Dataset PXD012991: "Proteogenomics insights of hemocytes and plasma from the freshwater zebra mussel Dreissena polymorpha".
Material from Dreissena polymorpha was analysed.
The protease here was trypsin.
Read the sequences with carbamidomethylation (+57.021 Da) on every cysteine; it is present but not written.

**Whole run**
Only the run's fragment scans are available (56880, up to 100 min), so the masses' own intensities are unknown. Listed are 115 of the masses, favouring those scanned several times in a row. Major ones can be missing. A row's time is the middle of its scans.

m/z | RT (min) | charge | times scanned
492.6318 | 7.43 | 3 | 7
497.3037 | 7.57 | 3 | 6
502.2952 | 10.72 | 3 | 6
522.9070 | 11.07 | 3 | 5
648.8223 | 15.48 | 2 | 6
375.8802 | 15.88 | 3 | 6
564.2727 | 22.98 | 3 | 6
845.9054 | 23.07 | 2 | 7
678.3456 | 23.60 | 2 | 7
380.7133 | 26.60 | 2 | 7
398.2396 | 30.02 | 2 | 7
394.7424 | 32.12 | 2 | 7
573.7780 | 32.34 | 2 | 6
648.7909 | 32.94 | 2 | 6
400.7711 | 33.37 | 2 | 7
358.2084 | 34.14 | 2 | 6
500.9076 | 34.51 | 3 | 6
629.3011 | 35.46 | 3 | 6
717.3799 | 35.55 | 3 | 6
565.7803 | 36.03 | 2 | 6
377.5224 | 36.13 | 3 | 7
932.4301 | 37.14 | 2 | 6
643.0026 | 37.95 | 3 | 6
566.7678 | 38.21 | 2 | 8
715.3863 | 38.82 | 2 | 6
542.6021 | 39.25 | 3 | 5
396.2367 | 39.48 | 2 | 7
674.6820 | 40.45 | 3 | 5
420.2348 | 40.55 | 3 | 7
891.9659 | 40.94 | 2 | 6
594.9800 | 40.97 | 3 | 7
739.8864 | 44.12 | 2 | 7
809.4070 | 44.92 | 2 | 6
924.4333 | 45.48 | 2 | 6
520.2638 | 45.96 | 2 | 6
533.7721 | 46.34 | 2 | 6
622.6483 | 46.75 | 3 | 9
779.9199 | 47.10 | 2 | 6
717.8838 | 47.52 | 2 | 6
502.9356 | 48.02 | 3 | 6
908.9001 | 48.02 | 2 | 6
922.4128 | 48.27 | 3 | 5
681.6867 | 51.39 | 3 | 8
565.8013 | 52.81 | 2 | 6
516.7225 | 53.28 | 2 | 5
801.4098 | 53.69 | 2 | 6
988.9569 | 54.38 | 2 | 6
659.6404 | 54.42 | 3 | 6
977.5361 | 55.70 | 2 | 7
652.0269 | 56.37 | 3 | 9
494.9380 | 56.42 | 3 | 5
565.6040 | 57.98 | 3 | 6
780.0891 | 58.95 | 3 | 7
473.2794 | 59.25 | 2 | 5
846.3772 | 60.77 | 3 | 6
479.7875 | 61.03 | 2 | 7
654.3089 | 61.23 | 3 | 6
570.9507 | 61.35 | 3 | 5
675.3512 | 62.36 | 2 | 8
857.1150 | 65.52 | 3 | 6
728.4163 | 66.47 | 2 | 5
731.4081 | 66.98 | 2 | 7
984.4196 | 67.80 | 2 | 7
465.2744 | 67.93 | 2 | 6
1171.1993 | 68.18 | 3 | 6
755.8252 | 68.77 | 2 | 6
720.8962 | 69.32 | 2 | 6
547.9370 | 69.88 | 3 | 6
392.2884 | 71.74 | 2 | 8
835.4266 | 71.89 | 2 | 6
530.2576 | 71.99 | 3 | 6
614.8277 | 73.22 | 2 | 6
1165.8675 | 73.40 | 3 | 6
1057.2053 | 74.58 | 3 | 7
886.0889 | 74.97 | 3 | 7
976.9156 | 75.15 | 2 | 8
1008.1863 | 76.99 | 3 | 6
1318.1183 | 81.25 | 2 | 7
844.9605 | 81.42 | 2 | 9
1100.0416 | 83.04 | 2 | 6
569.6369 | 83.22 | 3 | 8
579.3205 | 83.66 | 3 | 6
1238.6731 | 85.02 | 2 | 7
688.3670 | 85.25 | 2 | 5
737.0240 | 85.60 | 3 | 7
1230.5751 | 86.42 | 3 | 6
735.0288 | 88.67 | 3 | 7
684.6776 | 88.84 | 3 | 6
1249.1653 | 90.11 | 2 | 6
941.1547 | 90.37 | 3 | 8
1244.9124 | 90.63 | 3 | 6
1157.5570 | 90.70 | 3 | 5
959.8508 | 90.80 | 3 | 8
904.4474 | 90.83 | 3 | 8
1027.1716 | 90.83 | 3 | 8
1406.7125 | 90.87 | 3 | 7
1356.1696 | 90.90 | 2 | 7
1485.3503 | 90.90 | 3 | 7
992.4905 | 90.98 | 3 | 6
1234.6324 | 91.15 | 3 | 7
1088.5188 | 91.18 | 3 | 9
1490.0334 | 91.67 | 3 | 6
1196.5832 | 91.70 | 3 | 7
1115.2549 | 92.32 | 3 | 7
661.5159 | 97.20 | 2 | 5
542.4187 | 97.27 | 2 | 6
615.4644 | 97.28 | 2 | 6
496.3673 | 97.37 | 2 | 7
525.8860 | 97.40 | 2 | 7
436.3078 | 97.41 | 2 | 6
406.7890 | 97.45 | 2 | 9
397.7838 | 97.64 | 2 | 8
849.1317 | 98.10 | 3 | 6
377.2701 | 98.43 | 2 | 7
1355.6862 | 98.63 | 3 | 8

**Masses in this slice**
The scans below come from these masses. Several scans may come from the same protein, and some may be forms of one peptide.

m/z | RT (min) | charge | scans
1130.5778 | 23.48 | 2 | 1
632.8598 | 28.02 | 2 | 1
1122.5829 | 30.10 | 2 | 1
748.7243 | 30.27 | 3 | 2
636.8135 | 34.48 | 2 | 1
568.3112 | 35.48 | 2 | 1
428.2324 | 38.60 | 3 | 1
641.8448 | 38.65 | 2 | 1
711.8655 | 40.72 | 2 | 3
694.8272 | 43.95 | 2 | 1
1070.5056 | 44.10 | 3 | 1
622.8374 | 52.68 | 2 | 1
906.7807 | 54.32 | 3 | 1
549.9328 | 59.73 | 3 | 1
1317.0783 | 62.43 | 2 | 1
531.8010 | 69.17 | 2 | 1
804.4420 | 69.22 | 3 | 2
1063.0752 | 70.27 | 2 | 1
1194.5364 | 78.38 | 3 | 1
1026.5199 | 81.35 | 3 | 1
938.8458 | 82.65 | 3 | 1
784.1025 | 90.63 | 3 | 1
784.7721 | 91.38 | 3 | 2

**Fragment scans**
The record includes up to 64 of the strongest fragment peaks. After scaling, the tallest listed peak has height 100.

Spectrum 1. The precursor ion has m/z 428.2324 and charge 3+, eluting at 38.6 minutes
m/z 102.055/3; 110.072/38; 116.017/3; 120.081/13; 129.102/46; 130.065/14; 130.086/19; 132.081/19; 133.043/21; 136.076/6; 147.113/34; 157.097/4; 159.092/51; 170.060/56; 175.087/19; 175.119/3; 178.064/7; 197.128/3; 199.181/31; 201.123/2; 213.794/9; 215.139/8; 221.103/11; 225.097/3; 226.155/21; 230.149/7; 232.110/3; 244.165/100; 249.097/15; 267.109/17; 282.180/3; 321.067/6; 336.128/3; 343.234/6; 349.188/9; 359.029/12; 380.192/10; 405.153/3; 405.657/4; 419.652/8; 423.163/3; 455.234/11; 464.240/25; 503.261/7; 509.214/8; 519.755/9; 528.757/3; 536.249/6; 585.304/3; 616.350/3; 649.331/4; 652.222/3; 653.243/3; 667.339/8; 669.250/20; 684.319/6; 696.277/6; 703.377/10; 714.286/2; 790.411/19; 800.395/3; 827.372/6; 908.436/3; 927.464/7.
Peptide call: LLEHSSLCVPK - almost certain
From: NAD-dependent epimerase/dehydratase domain-containing protein (DPMN_002050, A0A9D4MLH6)
Labelled peaks: 147.113 [y1] | 244.165 [y2] | 343.234 [y3] | 503.261 [y4] | 616.350 [y5] | 703.377 [y6] | 790.411 [y7] | 927.464 [y8] | 464.240 [y8++] | 528.757 [y9++] | 585.304 [y10++] | 667.339 [b6] | 129.102 [y1-H2O] | 130.086 [y1-NH3] | 226.155 [y2-H2O] | 455.234 [y8-H2O++] | 519.755 [y9-H2O++] | 649.331 [b6-H2O] | 199.181 [a2] | 197.128 [internal VP] | 201.123 [internal SL] | 225.097 [internal HS] | 249.097 [internal EH-H2O] | 267.109 [internal EH] | 380.192 [internal LEH] | 102.055 [immonium E] | 110.072 [immonium H] | 133.043 [immonium C(cam)]

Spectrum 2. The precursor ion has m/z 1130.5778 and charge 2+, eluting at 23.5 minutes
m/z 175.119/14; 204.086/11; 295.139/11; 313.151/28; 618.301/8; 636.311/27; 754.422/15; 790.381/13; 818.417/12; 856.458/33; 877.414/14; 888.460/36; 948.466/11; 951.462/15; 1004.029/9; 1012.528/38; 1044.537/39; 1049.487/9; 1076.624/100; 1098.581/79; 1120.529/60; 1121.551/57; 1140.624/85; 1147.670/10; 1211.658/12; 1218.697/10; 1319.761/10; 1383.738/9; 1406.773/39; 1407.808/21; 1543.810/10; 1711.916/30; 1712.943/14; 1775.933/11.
Peptide call: TAPSQPAHSTAAPPKPTGM[Oxidation]GAIR - highly likely
From: PDZ and LIM domain protein Zasp (DPMN_030916, A0A9D4RGT9)
Labelled peaks: 175.119 [y1] | 818.417 [y8] | 1140.624 [y11] | 1211.658 [y12] | 1383.738 [y14] | 1775.933 [y18] | 888.460 [y18++] | 1044.537 [y21++] | 790.381 [b8] | 877.414 [b9] | 1049.487 [b11] | 1120.529 [b12] | 951.462 [b20++] | 754.422 [y8-CH4SO] | 1076.624 [y11-CH4SO] | 1218.697 [y13-CH4SO] | 1406.773 [y15-CH4SO] | 1711.916 [y18-CH4SO] | 856.458 [y18-CH4SO++] | 1012.528 [y21-CH4SO++] | 1098.581 [precursor-CH4SO++] | 295.139 [internal PSQ-H2O] | 313.151 [internal PSQ] | 618.301 [internal PSQPAH]

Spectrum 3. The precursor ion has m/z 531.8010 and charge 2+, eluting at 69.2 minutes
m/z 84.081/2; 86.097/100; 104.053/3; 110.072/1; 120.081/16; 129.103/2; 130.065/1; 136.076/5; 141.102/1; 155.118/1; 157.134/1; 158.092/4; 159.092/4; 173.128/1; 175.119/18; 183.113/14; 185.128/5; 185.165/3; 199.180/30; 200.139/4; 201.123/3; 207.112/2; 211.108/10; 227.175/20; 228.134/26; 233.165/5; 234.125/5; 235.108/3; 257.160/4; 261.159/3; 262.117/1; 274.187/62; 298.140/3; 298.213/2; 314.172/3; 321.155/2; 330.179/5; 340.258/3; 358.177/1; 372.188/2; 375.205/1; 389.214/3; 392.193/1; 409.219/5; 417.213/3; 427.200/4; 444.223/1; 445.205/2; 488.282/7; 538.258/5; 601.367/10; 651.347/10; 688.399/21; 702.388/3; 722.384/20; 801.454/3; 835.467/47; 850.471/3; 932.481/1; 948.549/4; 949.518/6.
Peptide call: LNFSIVDVR - almost certain
From: NAD-dependent epimerase/dehydratase domain-containing protein (DPMN_002050, A0A9D4MLH6)
Labelled peaks: 175.119 [y1] | 274.187 [y2] | 389.214 [y3] | 488.282 [y4] | 601.367 [y5] | 688.399 [y6] | 835.467 [y7] | 949.518 [y8] | 228.134 [b2] | 375.205 [b3] | 158.092 [y1-NH3] | 257.160 [y2-NH3] | 372.188 [y3-NH3] | 932.481 [y8-NH3] | 211.108 [b2-NH3] | 358.177 [b3-NH3] | 444.223 [b4-H2O] | 445.205 [b4-NH3] | 200.139 [a2] | 173.128 [internal SI-CO] | 183.113 [internal SI-H2O] | 201.123 [internal SI] | 207.112 [internal FS-CO] | 234.125 [internal NF-CO] | 235.108 [internal FS] | 262.117 [internal NF] | 314.172 [internal VDV] | 86.097 [immonium L/I] | 120.081 [immonium F]

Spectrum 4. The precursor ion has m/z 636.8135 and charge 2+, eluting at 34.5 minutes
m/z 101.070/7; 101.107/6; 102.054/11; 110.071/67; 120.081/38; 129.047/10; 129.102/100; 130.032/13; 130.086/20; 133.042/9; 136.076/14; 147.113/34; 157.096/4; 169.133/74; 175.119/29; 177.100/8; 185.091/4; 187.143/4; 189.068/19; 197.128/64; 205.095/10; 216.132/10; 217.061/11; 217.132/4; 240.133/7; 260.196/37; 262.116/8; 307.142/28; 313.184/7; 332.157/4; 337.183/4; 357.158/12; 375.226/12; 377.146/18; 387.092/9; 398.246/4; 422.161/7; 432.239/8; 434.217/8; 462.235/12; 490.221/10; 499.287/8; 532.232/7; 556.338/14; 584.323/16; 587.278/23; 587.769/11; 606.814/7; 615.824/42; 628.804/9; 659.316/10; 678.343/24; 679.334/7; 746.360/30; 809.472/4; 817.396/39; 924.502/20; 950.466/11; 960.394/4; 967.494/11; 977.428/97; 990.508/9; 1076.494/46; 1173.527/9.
Peptide call: VPVCASCGGPIR - almost certain
From: PDZ and LIM domain protein Zasp (DPMN_030916, A0A9D4RGT9)
Labelled peaks: 175.119 [y1] | 746.360 [y7] | 817.396 [y8] | 977.428 [y9] | 1076.494 [y10] | 587.278 [y11++] | 197.128 [b2] | 960.394 [y9-NH3] | 169.133 [a2] | 357.158 [internal PVC] | 133.042 [immonium C(cam)]

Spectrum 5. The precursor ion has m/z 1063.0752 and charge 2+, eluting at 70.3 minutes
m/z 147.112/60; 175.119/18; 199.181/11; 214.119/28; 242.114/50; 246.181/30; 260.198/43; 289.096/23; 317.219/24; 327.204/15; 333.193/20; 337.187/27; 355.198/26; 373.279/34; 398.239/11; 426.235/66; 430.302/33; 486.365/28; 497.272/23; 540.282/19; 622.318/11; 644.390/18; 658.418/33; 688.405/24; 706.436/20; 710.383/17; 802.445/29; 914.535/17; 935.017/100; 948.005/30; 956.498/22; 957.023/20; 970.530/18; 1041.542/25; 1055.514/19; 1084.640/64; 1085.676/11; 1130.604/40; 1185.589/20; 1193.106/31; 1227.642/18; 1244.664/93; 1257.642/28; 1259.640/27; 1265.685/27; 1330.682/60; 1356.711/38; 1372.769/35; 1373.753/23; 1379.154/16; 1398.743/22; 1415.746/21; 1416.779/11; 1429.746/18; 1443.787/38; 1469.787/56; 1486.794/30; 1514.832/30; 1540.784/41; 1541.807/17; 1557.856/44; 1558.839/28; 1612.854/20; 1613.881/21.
Peptide call: VNPGSLAAK[Carbamyl]CGLQQGDIILK - highly likely
From: PDZ and LIM domain protein Zasp (DPMN_030916, A0A9D4RGT9)
Labelled peaks: 147.112 [y1] | 260.198 [y2] | 373.279 [y3] | 486.365 [y4] | 658.418 [y6] | 914.535 [y8] | 1084.640 [y10] | 1244.664 [y11] | 1415.746 [y12] | 1486.794 [y13] | 1557.856 [y14] | 214.119 [b2] | 710.383 [b8] | 1227.642 [y11-NH3] | 1398.743 [y12-NH3] | 1469.787 [y13-NH3] | 948.005 [y18-NH3++] | 622.318 [b7-NH3] | 242.114 [internal PGS] | 355.198 [internal PGSL] | 426.235 [internal PGSLA] | 497.272 [internal PGSLAA]

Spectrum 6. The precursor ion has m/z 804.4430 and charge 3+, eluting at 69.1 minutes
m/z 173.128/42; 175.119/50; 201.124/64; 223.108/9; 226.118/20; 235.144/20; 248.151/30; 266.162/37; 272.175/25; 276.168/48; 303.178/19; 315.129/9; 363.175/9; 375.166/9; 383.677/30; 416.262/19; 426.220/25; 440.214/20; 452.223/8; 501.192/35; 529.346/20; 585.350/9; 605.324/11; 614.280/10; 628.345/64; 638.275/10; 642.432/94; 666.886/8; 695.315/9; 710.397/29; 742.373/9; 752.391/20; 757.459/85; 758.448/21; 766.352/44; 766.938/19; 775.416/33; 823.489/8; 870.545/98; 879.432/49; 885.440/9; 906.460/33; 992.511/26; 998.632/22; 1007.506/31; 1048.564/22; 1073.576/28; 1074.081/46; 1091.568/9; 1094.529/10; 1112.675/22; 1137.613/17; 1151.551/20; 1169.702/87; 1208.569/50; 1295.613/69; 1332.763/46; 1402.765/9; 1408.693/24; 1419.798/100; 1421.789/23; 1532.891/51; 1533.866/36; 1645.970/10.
Peptide call: HKDAQDAIISYGNKLDLLLQR - almost certain
From: PDZ and LIM domain protein Zasp (DPMN_030916, A0A9D4RGT9)
Labelled peaks: 175.119 [y1] | 303.178 [y2] | 416.262 [y3] | 529.346 [y4] | 642.432 [y5] | 757.459 [y6] | 870.545 [y7] | 998.632 [y8] | 1112.675 [y9] | 1169.702 [y10] | 585.350 [y10++] | 1332.763 [y11] | 666.886 [y11++] | 1419.798 [y12] | 710.397 [y12++] | 1532.891 [y13] | 766.938 [y13++] | 1645.970 [y14] | 823.489 [y14++] | 1073.576 [y19++] | 1137.613 [y20++] | 266.162 [b2] | 452.223 [b4] | 695.315 [b6] | 766.352 [b7] | 383.677 [b7++] | 879.432 [b8] | 440.214 [b8++] | 992.511 [b9] | 885.440 [b16++] | 1402.765 [y12-NH3] | 248.151 [b2-H2O] | 363.175 [b3-H2O] | 375.166 [b7-NH3++] | 173.128 [internal IS-CO] | 201.124 [internal IS] | 315.129 [internal DAQ] | 1074.081 [y19++ iso1]

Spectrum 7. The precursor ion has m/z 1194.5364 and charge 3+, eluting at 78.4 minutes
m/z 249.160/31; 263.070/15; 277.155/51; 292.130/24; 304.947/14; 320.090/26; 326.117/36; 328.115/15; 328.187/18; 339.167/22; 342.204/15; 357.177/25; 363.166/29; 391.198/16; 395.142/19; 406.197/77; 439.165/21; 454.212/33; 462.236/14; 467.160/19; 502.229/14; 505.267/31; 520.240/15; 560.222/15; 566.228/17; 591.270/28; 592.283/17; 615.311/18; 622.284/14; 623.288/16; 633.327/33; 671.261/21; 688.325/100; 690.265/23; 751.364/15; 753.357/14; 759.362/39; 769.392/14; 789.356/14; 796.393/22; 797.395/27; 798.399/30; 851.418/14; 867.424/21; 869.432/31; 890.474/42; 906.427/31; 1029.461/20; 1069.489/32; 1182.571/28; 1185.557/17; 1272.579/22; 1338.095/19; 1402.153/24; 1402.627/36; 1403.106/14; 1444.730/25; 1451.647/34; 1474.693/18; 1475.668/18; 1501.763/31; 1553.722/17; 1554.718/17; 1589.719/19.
Peptide call: LVDM[Oxidation]GFVEEGGFLYCEKDYELYFAPHCFK via the M+2 peak - highly likely
From: PDZ and LIM domain protein Zasp (DPMN_030916, A0A9D4RGT9)
Labelled peaks: 454.212 [y3] | 591.270 [y4] | 688.325 [y5] | 759.362 [y6] | 906.427 [y7] | 1069.489 [y8] | 1182.571 [y9] | 1474.693 [y11] | 1589.719 [y12] | 1272.579 [y20++] | 328.187 [b3] | 277.155 [y2-NH3] | 615.311 [b6-CH4SO] | 1402.627 [b23-NH3++] | 1554.718 [b26-H2O++] | 320.090 [internal DM[Oxidation]G] | 406.197 [internal YEL] | 467.160 [internal DM[Oxidation]GF] | 566.228 [internal LYCE]

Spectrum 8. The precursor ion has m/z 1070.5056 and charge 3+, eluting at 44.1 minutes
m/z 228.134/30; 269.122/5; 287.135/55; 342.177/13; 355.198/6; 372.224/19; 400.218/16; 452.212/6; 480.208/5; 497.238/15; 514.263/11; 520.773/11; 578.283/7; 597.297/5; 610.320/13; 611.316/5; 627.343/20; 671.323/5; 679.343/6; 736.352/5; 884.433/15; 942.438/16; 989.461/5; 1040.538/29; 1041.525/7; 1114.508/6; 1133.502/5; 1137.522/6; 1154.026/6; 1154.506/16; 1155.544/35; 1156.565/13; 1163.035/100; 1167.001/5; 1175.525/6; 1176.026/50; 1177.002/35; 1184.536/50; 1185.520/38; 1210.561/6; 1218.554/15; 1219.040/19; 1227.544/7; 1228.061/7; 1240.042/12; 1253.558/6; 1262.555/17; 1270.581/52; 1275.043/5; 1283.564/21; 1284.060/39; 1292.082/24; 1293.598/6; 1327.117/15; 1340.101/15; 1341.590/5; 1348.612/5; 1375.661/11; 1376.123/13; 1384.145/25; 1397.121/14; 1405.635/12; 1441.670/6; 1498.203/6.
Peptide call: none found

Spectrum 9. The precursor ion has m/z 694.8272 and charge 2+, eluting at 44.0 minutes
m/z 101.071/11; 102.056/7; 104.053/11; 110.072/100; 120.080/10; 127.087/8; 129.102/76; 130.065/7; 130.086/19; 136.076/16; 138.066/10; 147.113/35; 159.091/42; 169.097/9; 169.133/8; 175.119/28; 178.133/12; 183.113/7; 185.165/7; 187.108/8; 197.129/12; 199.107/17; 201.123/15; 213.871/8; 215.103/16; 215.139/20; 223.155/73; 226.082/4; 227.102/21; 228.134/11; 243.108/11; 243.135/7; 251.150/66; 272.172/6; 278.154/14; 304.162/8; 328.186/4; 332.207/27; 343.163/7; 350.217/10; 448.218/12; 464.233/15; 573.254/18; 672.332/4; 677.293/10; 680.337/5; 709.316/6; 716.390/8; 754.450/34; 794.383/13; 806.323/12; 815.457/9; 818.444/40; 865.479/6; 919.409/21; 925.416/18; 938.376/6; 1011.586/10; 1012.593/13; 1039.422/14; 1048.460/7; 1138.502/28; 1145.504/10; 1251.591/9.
Peptide call: HLVTNDNMWMK - almost certain
From: NAD-dependent epimerase/dehydratase domain-containing protein (DPMN_002050, A0A9D4MLH6)
Labelled peaks: 147.113 [y1] | 278.154 [y2] | 464.233 [y3] | 709.316 [y5] | 938.376 [y7] | 1039.422 [y8] | 1138.502 [y9] | 1251.591 [y10] | 251.150 [b2] | 350.217 [b3] | 680.337 [b6] | 794.383 [b7] | 925.416 [b8] | 129.102 [y1-H2O] | 130.086 [y1-NH3] | 806.323 [y6-H2O] | 332.207 [b3-H2O] | 223.155 [a2] | 183.113 [internal VT-H2O] | 201.123 [internal VT] | 104.053 [immonium M] | 110.072 [immonium H] | 159.091 [immonium W]

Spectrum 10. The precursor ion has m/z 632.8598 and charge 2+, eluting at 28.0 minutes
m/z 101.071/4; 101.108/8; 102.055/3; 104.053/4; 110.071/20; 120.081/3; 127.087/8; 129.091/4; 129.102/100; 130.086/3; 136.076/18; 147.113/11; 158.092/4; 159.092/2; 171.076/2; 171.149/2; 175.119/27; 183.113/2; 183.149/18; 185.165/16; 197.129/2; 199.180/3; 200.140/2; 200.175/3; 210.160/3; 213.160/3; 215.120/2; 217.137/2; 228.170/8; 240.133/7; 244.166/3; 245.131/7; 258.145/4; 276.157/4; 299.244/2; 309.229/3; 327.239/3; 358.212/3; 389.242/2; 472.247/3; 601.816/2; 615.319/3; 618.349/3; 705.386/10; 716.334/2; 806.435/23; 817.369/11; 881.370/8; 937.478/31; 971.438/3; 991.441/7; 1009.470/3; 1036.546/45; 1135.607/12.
Peptide call: KVVMTSSSVAVR via the M+1 peak - almost certain
From: NAD-dependent epimerase/dehydratase domain-containing protein (DPMN_002050, A0A9D4MLH6)
Labelled peaks: 175.119 [y1] | 618.349 [y6] | 705.386 [y7] | 806.435 [y8] | 937.478 [y9] | 1036.546 [y10] | 1135.607 [y11] | 228.170 [b2] | 327.239 [b3] | 158.092 [y1-NH3] | 210.160 [b2-H2O] | 309.229 [b3-H2O] | 101.108 [a1] | 200.175 [a2] | 299.244 [a3] | 240.133 [internal SVA-H2O] | 258.145 [internal SVA] | 104.053 [immonium M]

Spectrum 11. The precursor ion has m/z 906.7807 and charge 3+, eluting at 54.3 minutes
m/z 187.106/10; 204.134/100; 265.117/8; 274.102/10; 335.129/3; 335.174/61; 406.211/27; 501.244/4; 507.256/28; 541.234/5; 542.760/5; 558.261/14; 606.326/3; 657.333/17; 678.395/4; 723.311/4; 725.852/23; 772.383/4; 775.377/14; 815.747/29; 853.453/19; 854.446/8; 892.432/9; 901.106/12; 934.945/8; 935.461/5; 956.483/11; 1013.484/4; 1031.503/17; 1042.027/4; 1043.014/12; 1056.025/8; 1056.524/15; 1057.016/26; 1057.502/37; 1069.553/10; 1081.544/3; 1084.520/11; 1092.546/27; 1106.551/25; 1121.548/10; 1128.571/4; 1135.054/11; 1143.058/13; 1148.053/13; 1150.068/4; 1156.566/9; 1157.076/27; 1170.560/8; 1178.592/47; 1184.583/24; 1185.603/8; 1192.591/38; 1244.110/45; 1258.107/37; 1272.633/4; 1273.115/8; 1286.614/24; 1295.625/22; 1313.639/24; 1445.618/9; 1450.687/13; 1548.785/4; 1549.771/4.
Peptide call: TGDAGRVPVCASCGGPIRGPFVTAMGK - almost certain
From: PDZ and LIM domain protein Zasp (DPMN_030916, A0A9D4RGT9)
Labelled peaks: 204.134 [y2] | 335.174 [y3] | 406.211 [y4] | 507.256 [y5] | 606.326 [y6] | 1031.503 [y20++] | 815.747 [y24+++] | 274.102 [b3] | 558.261 [b6] | 657.333 [b7] | 853.453 [b9] | 1013.484 [b10] | 1084.520 [b11] | 542.760 [b11++] | 1445.618 [b15] | 723.311 [b15++] | 934.945 [b19++] | 1057.016 [b21++] | 1106.551 [b22++] | 1157.076 [b23++] | 1192.591 [b24++] | 1258.107 [b25++] | 1286.614 [b26++] | 187.106 [y2-NH3] | 1150.068 [y22-H2O++] | 1178.592 [y23-H2O++] | 541.234 [b6-NH3] | 1148.053 [b23-H2O++] | 1056.524 [a11] | 901.106 [precursor-NH3+++]
Looks chimeric with: TYVHEDIYDEFVKR, 2+, precursor 907.44. Ions: 265.117 [b2] | 501.244 [b4] | 678.395 [y5] | 956.483 [y7] | 1313.639 [y10] | 1450.687 [y11] | 1549.771 [y12]

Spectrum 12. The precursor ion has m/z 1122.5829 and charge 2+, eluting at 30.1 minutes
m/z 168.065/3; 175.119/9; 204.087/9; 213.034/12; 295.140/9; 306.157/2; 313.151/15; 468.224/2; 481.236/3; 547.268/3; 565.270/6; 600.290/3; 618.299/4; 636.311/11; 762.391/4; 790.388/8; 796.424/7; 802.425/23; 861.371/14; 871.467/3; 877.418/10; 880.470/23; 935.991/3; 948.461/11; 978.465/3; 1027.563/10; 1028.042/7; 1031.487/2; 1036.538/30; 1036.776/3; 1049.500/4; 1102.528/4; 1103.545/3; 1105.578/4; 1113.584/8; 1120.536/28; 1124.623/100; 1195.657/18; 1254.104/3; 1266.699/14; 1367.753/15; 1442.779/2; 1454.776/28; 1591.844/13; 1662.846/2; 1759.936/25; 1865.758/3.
Against scan 2, the neutral mass is about 15.99 Da lighter. Recurring here: that scan's b8, b9, b11, b12 and y1. Moved by the same mass: scan 2's y8 to 802.425, y11 to 1124.623, y12 to 1195.657, y14 to 1367.753, y18 to 1759.936.
Peptide call: TAPSQPAHSTAAPPKPTGMGAIR - almost certain
From: PDZ and LIM domain protein Zasp (DPMN_030916, A0A9D4RGT9)
Labelled peaks: 175.119 [y1] | 802.425 [y8] | 1027.563 [y10] | 1124.623 [y11] | 1195.657 [y12] | 1266.699 [y13] | 1367.753 [y14] | 1454.776 [y15] | 1591.844 [y16] | 796.424 [y16++] | 1759.936 [y18] | 880.470 [y18++] | 1036.538 [y21++] | 790.388 [b8] | 877.418 [b9] | 978.465 [b10] | 1049.500 [b11] | 1120.536 [b12] | 871.467 [y18-H2O++] | 935.991 [y19-NH3++] | 565.270 [b6-NH3] | 1031.487 [b11-H2O] | 1102.528 [b12-H2O] | 600.290 [b13-H2O++] | 762.391 [a8] | 1113.584 [precursor-H2O++] | 295.140 [internal PSQ-H2O] | 306.157 [internal PAH] | 313.151 [internal PSQ] | 618.299 [internal PSQPAH]

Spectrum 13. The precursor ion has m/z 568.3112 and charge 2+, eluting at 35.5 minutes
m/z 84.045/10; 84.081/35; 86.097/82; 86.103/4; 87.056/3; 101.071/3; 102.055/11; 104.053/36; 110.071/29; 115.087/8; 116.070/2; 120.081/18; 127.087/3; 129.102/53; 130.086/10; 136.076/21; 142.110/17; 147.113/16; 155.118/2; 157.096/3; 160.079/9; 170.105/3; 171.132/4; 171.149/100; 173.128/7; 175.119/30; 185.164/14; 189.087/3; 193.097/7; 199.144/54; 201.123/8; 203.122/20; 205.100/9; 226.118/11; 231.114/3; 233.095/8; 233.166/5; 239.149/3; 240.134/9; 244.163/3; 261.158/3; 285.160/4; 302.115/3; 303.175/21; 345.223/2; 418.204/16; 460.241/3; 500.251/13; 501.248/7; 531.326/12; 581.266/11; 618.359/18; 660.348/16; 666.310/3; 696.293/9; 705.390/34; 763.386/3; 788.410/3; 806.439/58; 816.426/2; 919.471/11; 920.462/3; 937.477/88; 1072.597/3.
Peptide call: VVMTSSSVAVR - almost certain
From: NAD-dependent epimerase/dehydratase domain-containing protein (DPMN_002050, A0A9D4MLH6)
Labelled peaks: 175.119 [y1] | 345.223 [y3] | 531.326 [y5] | 618.359 [y6] | 705.390 [y7] | 806.439 [y8] | 937.477 [y9] | 199.144 [b2] | 919.471 [y9-H2O] | 460.241 [y9-H2O++] | 500.251 [b5-H2O] | 171.149 [a2] | 189.087 [internal TS] | 203.122 [internal VM-CO] | 205.100 [internal MT-CO] | 231.114 [internal VM] | 233.095 [internal MT] | 104.053 [immonium M]

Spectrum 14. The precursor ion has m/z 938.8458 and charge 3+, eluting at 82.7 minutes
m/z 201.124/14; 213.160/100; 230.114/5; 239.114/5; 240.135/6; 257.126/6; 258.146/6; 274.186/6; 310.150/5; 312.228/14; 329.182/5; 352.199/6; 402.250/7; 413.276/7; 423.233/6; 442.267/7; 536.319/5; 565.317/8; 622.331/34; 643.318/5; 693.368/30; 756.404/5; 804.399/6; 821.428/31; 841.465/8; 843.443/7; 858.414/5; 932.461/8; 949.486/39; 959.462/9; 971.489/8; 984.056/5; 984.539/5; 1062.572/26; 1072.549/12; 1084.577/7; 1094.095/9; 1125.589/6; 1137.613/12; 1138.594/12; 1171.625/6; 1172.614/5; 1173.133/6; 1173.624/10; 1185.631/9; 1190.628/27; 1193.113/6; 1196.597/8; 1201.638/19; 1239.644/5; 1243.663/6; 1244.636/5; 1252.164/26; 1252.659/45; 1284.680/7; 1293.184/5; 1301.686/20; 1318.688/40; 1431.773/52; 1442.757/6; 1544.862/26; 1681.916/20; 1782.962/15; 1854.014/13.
Peptide call: VLVTGASGYIATHIIQQLQQAGYQVR - almost certain
From: NAD-dependent epimerase/dehydratase domain-containing protein (DPMN_002050, A0A9D4MLH6)
Labelled peaks: 274.186 [y2] | 402.250 [y3] | 565.317 [y4] | 622.331 [y5] | 693.368 [y6] | 821.428 [y7] | 949.486 [y8] | 1062.572 [y9] | 1190.628 [y10] | 1318.688 [y11] | 1431.773 [y12] | 1544.862 [y13] | 1681.916 [y14] | 841.465 [y14++] | 1782.962 [y15] | 1854.014 [y16] | 984.056 [y17++] | 1094.095 [y19++] | 1137.613 [y20++] | 1173.133 [y21++] | 1201.638 [y22++] | 1252.164 [y23++] | 1301.686 [y24++] | 213.160 [b2] | 312.228 [b3] | 413.276 [b4] | 804.399 [y7-NH3] | 932.461 [y8-NH3] | 1193.113 [y22-NH3++] | 1243.663 [y23-NH3++] | 1293.184 [y24-NH3++] | 1252.659 [b13-H2O] | 201.124 [internal VT] | 230.114 [internal TGA] | 239.114 [internal TH] | 240.135 [internal VTG-H2O] | 257.126 [internal QQ] | 258.146 [internal VTG] | 310.150 [internal ATH] | 329.182 [internal VTGA] | 352.199 [internal THI] | 423.233 [internal IATH]

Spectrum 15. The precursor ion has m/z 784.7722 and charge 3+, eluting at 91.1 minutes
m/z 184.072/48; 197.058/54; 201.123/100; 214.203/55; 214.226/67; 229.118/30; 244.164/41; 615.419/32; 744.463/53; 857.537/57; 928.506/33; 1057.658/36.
Peptide call: DLKETILDMAYSLIEAGIVKK via the M+2 peak - highly likely
From: NAD-dependent epimerase/dehydratase domain-containing protein (DPMN_002050, A0A9D4MLH6)
Labelled peaks: 615.419 [y6] | 744.463 [y7] | 857.537 [y8] | 1057.658 [y10] | 229.118 [b2] | 928.506 [b8] | 201.123 [a2]

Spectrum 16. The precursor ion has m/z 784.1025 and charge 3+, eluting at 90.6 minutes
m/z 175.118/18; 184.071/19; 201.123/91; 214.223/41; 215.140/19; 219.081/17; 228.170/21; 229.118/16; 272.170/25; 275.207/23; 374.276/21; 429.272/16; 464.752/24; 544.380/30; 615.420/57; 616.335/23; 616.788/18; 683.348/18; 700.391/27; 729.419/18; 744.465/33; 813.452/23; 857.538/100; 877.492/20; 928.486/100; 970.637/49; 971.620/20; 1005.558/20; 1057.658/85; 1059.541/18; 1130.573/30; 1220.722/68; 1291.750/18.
Peptide call: DLKETILDMAYSLIEAGIVKK - almost certain
From: NAD-dependent epimerase/dehydratase domain-containing protein (DPMN_002050, A0A9D4MLH6)
Labelled peaks: 275.207 [y2] | 374.276 [y3] | 544.380 [y5] | 615.420 [y6] | 744.465 [y7] | 857.538 [y8] | 429.272 [y8++] | 970.637 [y9] | 1057.658 [y10] | 1220.722 [y11] | 1291.750 [y12] | 229.118 [b2] | 700.391 [b6] | 928.486 [b8] | 464.752 [b8++] | 1059.541 [b9] | 1130.573 [b10] | 683.348 [b6-NH3] | 201.123 [a2] | 215.140 [internal TI] | 228.170 [internal VK]

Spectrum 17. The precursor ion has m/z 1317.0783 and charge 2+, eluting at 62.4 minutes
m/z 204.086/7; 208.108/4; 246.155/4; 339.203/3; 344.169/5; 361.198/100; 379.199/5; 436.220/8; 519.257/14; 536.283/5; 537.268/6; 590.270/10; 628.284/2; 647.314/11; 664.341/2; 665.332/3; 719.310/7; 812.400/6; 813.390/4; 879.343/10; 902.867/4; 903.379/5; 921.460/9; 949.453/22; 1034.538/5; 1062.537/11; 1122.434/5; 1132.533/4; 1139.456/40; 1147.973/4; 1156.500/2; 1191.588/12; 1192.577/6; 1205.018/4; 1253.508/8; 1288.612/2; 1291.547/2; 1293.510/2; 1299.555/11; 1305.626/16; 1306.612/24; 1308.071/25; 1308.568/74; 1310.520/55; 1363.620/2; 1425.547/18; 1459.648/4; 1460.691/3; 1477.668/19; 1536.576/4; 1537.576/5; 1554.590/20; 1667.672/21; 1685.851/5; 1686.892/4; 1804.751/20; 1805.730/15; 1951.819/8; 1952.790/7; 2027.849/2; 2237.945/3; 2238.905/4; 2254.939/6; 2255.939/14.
Peptide call: QPIGGTQFHLEDGNPYCENDWR - almost certain
From: PDZ and LIM domain protein Zasp (DPMN_030916, A0A9D4RGT9)
Labelled peaks: 361.198 [y2] | 590.270 [y4] | 719.310 [y5] | 879.343 [y6] | 1139.456 [y8] | 1253.508 [y9] | 1310.520 [y10] | 1425.547 [y11] | 1554.590 [y12] | 1667.672 [y13] | 1804.751 [y14] | 902.867 [y14++] | 1951.819 [y15] | 2237.945 [y18] | 1147.973 [y19++] | 339.203 [b3] | 344.169 [y2-NH3] | 1122.434 [y8-NH3] | 1293.510 [y10-NH3] | 1536.576 [y12-H2O] | 1537.576 [y12-NH3] | 208.108 [b2-H2O] | 379.199 [b4-NH3] | 436.220 [b5-NH3] | 536.283 [b6-H2O] | 537.268 [b6-NH3] | 664.341 [b7-H2O] | 665.332 [b7-NH3] | 812.400 [b8-NH3] | 949.453 [b9-NH3] | 1062.537 [b10-NH3] | 1191.588 [b11-NH3] | 1305.626 [b12-H2O] | 1306.612 [b12-NH3] | 1363.620 [b13-NH3] | 1477.668 [b14-NH3] | 2254.939 [b20-H2O] | 2255.939 [b20-NH3] | 1308.071 [precursor-H2O++] | 1308.568 [precursor-NH3++]

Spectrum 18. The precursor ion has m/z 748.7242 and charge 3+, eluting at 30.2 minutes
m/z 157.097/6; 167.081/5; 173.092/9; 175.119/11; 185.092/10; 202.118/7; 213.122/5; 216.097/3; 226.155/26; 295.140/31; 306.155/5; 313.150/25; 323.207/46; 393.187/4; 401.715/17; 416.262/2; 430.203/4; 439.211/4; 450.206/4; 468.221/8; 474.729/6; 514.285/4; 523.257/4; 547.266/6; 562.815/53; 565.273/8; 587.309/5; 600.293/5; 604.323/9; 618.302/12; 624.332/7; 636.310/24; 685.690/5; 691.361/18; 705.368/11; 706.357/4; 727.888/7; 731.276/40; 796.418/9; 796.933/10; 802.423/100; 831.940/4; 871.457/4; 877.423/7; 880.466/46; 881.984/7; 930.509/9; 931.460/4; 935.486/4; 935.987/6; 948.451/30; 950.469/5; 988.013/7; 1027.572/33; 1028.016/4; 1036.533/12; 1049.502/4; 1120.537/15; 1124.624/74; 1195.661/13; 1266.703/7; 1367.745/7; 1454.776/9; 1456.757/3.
Same neutral mass as scan 12, at another charge and at about the same time. The peaks in common include that scan's y11, y12, y13, y14, y15, y16++, y18++ and y21++.
Peptide call: TAPSQPAHSTAAPPKPTGMGAIR - almost certain
From: PDZ and LIM domain protein Zasp (DPMN_030916, A0A9D4RGT9)
Labelled peaks: 175.119 [y1] | 416.262 [y4] | 604.323 [y6] | 705.368 [y7] | 802.423 [y8] | 401.715 [y8++] | 1027.572 [y10] | 514.285 [y10++] | 1124.624 [y11] | 562.815 [y11++] | 1195.661 [y12] | 1266.703 [y13] | 1367.745 [y14] | 1454.776 [y15] | 727.888 [y15++] | 796.418 [y16++] | 831.940 [y17++] | 880.466 [y18++] | 988.013 [y20++] | 1036.533 [y21++] | 691.361 [y21+++] | 173.092 [b2] | 877.423 [b9] | 439.211 [b9++] | 1049.502 [b11] | 1120.537 [b12] | 871.457 [y18-H2O++] | 935.486 [y19-H2O++] | 935.987 [y19-NH3++] | 1028.016 [y21-NH3++] | 430.203 [b9-H2O++] | 600.293 [b13-H2O++] | 157.097 [internal PS-CO] | 167.081 [internal PS-H2O] | 185.092 [internal PS] | 216.097 [internal SQ] | 226.155 [internal PK] | 295.140 [internal PSQ-H2O] | 306.155 [internal PAH] | 313.150 [internal PSQ] | 323.207 [internal PPK] | 393.187 [internal PAHS] | 565.273 [internal PAHSTA] | 618.302 [internal PSQPAH]

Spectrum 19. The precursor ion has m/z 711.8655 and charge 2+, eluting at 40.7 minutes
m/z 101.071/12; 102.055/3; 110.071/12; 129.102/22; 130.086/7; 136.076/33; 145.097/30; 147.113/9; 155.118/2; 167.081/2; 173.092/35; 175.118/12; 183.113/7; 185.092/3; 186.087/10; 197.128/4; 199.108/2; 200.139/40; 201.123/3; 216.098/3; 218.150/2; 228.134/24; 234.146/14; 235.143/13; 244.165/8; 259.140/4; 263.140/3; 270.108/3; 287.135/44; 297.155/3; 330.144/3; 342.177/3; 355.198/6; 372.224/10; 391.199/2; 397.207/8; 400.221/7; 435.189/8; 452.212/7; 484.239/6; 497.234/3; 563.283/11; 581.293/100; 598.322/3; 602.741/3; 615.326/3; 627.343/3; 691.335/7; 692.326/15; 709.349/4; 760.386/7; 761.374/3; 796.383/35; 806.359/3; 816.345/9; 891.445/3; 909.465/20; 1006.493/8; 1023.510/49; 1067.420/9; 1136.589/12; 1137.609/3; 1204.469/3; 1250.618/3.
Peptide call: TANINLSQPSYSK - almost certain
From: PDZ and LIM domain protein Zasp (DPMN_030916, A0A9D4RGT9)
Labelled peaks: 147.113 [y1] | 234.146 [y2] | 397.207 [y3] | 484.239 [y4] | 581.293 [y5] | 709.349 [y6] | 796.383 [y7] | 909.465 [y8] | 1023.510 [y9] | 1136.589 [y10] | 1250.618 [y11] | 173.092 [b2] | 287.135 [b3] | 400.221 [b4] | 627.343 [b6] | 129.102 [y1-H2O] | 130.086 [y1-NH3] | 563.283 [y5-H2O] | 691.335 [y6-H2O] | 692.326 [y6-NH3] | 891.445 [y8-H2O] | 1006.493 [y9-NH3] | 270.108 [b3-NH3] | 497.234 [b5-NH3] | 145.097 [a2] | 259.140 [a3] | 372.224 [a4] | 167.081 [internal PS-H2O] | 183.113 [internal LS-H2O] | 185.092 [internal PS] | 186.087 [internal AN] | 200.139 [internal NI-CO] | 201.123 [internal LS] | 216.098 [internal SQ] | 228.134 [internal NI] | 342.177 [internal NIN] | 435.189 [internal PSYS] | 101.071 [immonium Q] | 136.076 [immonium Y]

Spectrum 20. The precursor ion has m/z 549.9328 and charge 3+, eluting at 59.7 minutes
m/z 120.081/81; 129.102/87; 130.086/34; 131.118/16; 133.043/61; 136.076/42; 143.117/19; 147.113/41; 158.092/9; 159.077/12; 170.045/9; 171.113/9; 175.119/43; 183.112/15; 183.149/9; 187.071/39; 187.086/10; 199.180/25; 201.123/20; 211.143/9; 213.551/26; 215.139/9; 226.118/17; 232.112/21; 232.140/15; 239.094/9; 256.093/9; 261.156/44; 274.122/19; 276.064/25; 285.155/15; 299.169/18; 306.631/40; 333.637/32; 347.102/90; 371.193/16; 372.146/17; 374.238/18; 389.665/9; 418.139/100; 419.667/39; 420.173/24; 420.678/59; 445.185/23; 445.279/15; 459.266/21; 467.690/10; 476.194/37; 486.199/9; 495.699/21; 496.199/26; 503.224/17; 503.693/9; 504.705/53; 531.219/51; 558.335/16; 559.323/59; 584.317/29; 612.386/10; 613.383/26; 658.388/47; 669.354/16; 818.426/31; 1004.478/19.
Peptide call: CDAAIIGECVNALNK - almost certain
From: PDZ and LIM domain protein Zasp (DPMN_030916, A0A9D4RGT9)
Labelled peaks: 147.113 [y1] | 261.156 [y2] | 374.238 [y3] | 445.279 [y4] | 559.323 [y5] | 658.388 [y6] | 818.426 [y7] | 1004.478 [y9] | 276.064 [b2] | 347.102 [b3] | 418.139 [b4] | 531.219 [b5] | 129.102 [y1-H2O] | 130.086 [y1-NH3] | 133.043 [a1] | 285.155 [internal VNA] | 299.169 [internal NAL] | 371.193 [internal DAAI] | 445.185 [internal CVNA]

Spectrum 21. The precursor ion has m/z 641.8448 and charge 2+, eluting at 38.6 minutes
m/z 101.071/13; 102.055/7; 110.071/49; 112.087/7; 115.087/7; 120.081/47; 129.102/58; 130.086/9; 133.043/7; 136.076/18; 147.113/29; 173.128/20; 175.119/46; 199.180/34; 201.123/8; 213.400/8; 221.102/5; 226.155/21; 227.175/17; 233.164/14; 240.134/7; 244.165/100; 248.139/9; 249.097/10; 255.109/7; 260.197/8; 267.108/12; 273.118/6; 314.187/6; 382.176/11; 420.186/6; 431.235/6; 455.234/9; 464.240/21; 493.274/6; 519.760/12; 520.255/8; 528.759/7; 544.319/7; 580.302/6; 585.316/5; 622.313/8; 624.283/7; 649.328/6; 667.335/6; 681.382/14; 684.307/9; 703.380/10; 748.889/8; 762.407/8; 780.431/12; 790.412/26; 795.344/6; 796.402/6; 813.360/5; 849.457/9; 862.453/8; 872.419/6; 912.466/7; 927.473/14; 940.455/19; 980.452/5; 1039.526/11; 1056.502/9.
Same neutral mass as scan 1, in a different charge state and at about the same time. Recurring here: that scan's b6, y1, y2, y6, y7, y8, y8++ and y9++.
Peptide call: LLEHSSLCVPK - almost certain
From: NAD-dependent epimerase/dehydratase domain-containing protein (DPMN_002050, A0A9D4MLH6)
Labelled peaks: 147.113 [y1] | 244.165 [y2] | 703.380 [y6] | 790.412 [y7] | 927.473 [y8] | 464.240 [y8++] | 1056.502 [y9] | 528.759 [y9++] | 227.175 [b2] | 493.274 [b4] | 580.302 [b5] | 667.335 [b6] | 780.431 [b7] | 940.455 [b8] | 1039.526 [b9] | 129.102 [y1-H2O] | 130.086 [y1-NH3] | 226.155 [y2-H2O] | 455.234 [y8-H2O++] | 519.760 [y9-H2O++] | 520.255 [y9-NH3++] | 649.328 [b6-H2O] | 762.407 [b7-H2O] | 199.180 [a2] | 912.466 [a8] | 173.128 [internal SL-CO] | 201.123 [internal SL] | 249.097 [internal EH-H2O] | 267.108 [internal EH] | 102.055 [immonium E] | 110.071 [immonium H] | 133.043 [immonium C(cam)]

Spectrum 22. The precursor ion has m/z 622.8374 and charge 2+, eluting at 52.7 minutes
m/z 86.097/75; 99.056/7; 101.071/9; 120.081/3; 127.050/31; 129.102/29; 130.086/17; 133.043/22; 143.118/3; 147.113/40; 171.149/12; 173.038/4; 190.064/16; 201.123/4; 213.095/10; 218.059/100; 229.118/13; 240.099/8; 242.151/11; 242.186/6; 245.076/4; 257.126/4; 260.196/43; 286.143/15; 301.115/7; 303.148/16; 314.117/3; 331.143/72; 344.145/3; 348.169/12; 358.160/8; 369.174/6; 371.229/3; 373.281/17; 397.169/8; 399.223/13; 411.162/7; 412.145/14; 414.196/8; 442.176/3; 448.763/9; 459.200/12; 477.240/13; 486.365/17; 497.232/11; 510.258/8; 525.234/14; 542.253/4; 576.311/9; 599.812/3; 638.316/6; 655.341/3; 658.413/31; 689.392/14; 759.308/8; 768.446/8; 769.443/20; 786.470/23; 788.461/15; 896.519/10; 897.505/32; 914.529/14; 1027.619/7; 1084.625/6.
Compared with scan 5, the neutral mass is about 880.48 Da lighter. Recurring here: that scan's y1, y2, y3, y4, y6, y8 and y10.
Peptide call: CGLQQGDIILK - almost certain
From: PDZ and LIM domain protein Zasp (DPMN_030916, A0A9D4RGT9)
Labelled peaks: 147.113 [y1] | 260.196 [y2] | 373.281 [y3] | 486.365 [y4] | 658.413 [y6] | 786.470 [y7] | 914.529 [y8] | 1027.619 [y9] | 1084.625 [y10] | 218.059 [b2] | 331.143 [b3] | 459.200 [b4] | 759.308 [b7] | 129.102 [y1-H2O] | 130.086 [y1-NH3] | 242.186 [y2-H2O] | 769.443 [y7-NH3] | 896.519 [y8-H2O] | 897.505 [y8-NH3] | 448.763 [y8-H2O++] | 442.176 [b4-NH3] | 133.043 [a1] | 190.064 [a2] | 303.148 [a3] | 201.123 [internal DI-CO] | 229.118 [internal DI] | 242.151 [internal LQ] | 257.126 [internal QQ] | 301.115 [internal QGD] | 399.223 [internal GDII] | 414.196 [internal QGDI] | 86.097 [immonium L/I] | 101.071 [immonium Q]

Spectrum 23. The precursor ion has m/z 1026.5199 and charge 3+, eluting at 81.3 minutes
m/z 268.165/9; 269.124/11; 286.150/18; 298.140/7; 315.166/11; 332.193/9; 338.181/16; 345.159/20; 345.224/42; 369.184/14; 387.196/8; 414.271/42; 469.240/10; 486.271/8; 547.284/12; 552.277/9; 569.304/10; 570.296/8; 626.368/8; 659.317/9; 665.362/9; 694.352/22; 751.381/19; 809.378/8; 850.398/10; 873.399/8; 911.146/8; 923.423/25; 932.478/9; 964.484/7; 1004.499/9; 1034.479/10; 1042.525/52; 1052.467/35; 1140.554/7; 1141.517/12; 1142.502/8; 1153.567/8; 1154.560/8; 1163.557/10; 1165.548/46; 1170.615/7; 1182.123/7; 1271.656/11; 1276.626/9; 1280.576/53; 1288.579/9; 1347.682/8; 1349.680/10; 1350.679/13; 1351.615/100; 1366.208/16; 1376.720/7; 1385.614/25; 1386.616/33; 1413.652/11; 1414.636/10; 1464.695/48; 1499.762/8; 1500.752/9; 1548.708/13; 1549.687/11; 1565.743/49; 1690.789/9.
Peptide call: ALCPEAAHALELVEADLTKPESWEPAVK via the M+3 peak - highly likely
From: NAD-dependent epimerase/dehydratase domain-containing protein (DPMN_002050, A0A9D4MLH6)
Labelled peaks: 414.271 [y4] | 1042.525 [y9] | 1170.615 [y10] | 1271.656 [y11] | 1499.762 [y13] | 345.159 [b3] | 850.398 [b8] | 1163.557 [b11] | 1276.626 [b12] | 1690.789 [b16] | 1153.567 [y10-NH3] | 1154.560 [y10-NH3 iso1] | 1500.752 [y13 iso1]

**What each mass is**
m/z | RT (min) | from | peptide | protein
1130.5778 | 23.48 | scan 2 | TAPSQPAHSTAAPPKPTGM[Oxidation]GAIR | PDZ and LIM domain protein Zasp (A0A9D4RGT9)
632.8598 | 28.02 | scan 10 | KVVMTSSSVAVR via the M+1 peak | NAD-dependent epimerase/dehydratase domain-containing protein (A0A9D4MLH6)
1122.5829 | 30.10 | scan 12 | TAPSQPAHSTAAPPKPTGMGAIR | PDZ and LIM domain protein Zasp (A0A9D4RGT9)
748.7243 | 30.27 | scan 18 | TAPSQPAHSTAAPPKPTGMGAIR | PDZ and LIM domain protein Zasp (A0A9D4RGT9)
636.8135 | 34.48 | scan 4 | VPVCASCGGPIR | PDZ and LIM domain protein Zasp (A0A9D4RGT9)
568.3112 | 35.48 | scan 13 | VVMTSSSVAVR | NAD-dependent epimerase/dehydratase domain-containing protein (A0A9D4MLH6)
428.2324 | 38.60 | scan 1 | LLEHSSLCVPK | NAD-dependent epimerase/dehydratase domain-containing protein (A0A9D4MLH6)
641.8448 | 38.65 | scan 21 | LLEHSSLCVPK | NAD-dependent epimerase/dehydratase domain-containing protein (A0A9D4MLH6)
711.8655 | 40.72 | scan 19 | TANINLSQPSYSK | PDZ and LIM domain protein Zasp (A0A9D4RGT9)
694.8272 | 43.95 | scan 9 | HLVTNDNMWMK | NAD-dependent epimerase/dehydratase domain-containing protein (A0A9D4MLH6)
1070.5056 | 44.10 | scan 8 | no label | -
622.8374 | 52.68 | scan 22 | CGLQQGDIILK | PDZ and LIM domain protein Zasp (A0A9D4RGT9)
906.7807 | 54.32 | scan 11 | TGDAGRVPVCASCGGPIRGPFVTAMGK | PDZ and LIM domain protein Zasp (A0A9D4RGT9)
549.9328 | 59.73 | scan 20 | CDAAIIGECVNALNK | PDZ and LIM domain protein Zasp (A0A9D4RGT9)
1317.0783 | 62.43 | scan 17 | QPIGGTQFHLEDGNPYCENDWR | PDZ and LIM domain protein Zasp (A0A9D4RGT9)
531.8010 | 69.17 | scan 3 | LNFSIVDVR | NAD-dependent epimerase/dehydratase domain-containing protein (A0A9D4MLH6)
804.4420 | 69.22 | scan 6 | HKDAQDAIISYGNKLDLLLQR | PDZ and LIM domain protein Zasp (A0A9D4RGT9)
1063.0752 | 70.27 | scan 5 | VNPGSLAAK[Carbamyl]CGLQQGDIILK | PDZ and LIM domain protein Zasp (A0A9D4RGT9)
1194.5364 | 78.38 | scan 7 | LVDM[Oxidation]GFVEEGGFLYCEKDYELYFAPHCFK via the M+2 peak | PDZ and LIM domain protein Zasp (A0A9D4RGT9)
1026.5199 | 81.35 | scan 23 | ALCPEAAHALELVEADLTKPESWEPAVK via the M+3 peak | NAD-dependent epimerase/dehydratase domain-containing protein (A0A9D4MLH6)
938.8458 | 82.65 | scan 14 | VLVTGASGYIATHIIQQLQQAGYQVR | NAD-dependent epimerase/dehydratase domain-containing protein (A0A9D4MLH6)
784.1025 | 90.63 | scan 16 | DLKETILDMAYSLIEAGIVKK | NAD-dependent epimerase/dehydratase domain-containing protein (A0A9D4MLH6)
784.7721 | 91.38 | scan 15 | DLKETILDMAYSLIEAGIVKK via the M+2 peak | NAD-dependent epimerase/dehydratase domain-containing protein (A0A9D4MLH6)

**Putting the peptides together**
- Scans 1, 3, 9, 10, 13, 14, 15, 16, 21 and 23: 8 peptides of NAD-dependent epimerase/dehydratase domain-containing protein (DPMN_002050, A0A9D4MLH6). These scans cover residues 10-35, 52-79, 125-136, 213-232, 252-262 and 327-347 of its 450 residues.
- Scans 2, 4, 5, 6, 7, 11, 12, 17, 18, 19, 20 and 22: 10 peptides of PDZ and LIM domain protein Zasp (DPMN_030916, A0A9D4RGT9). These scans cover residues 1-20, 31-51, 152-164, 253-275, 285-311, 329-372 and 386-407 of its 468 residues.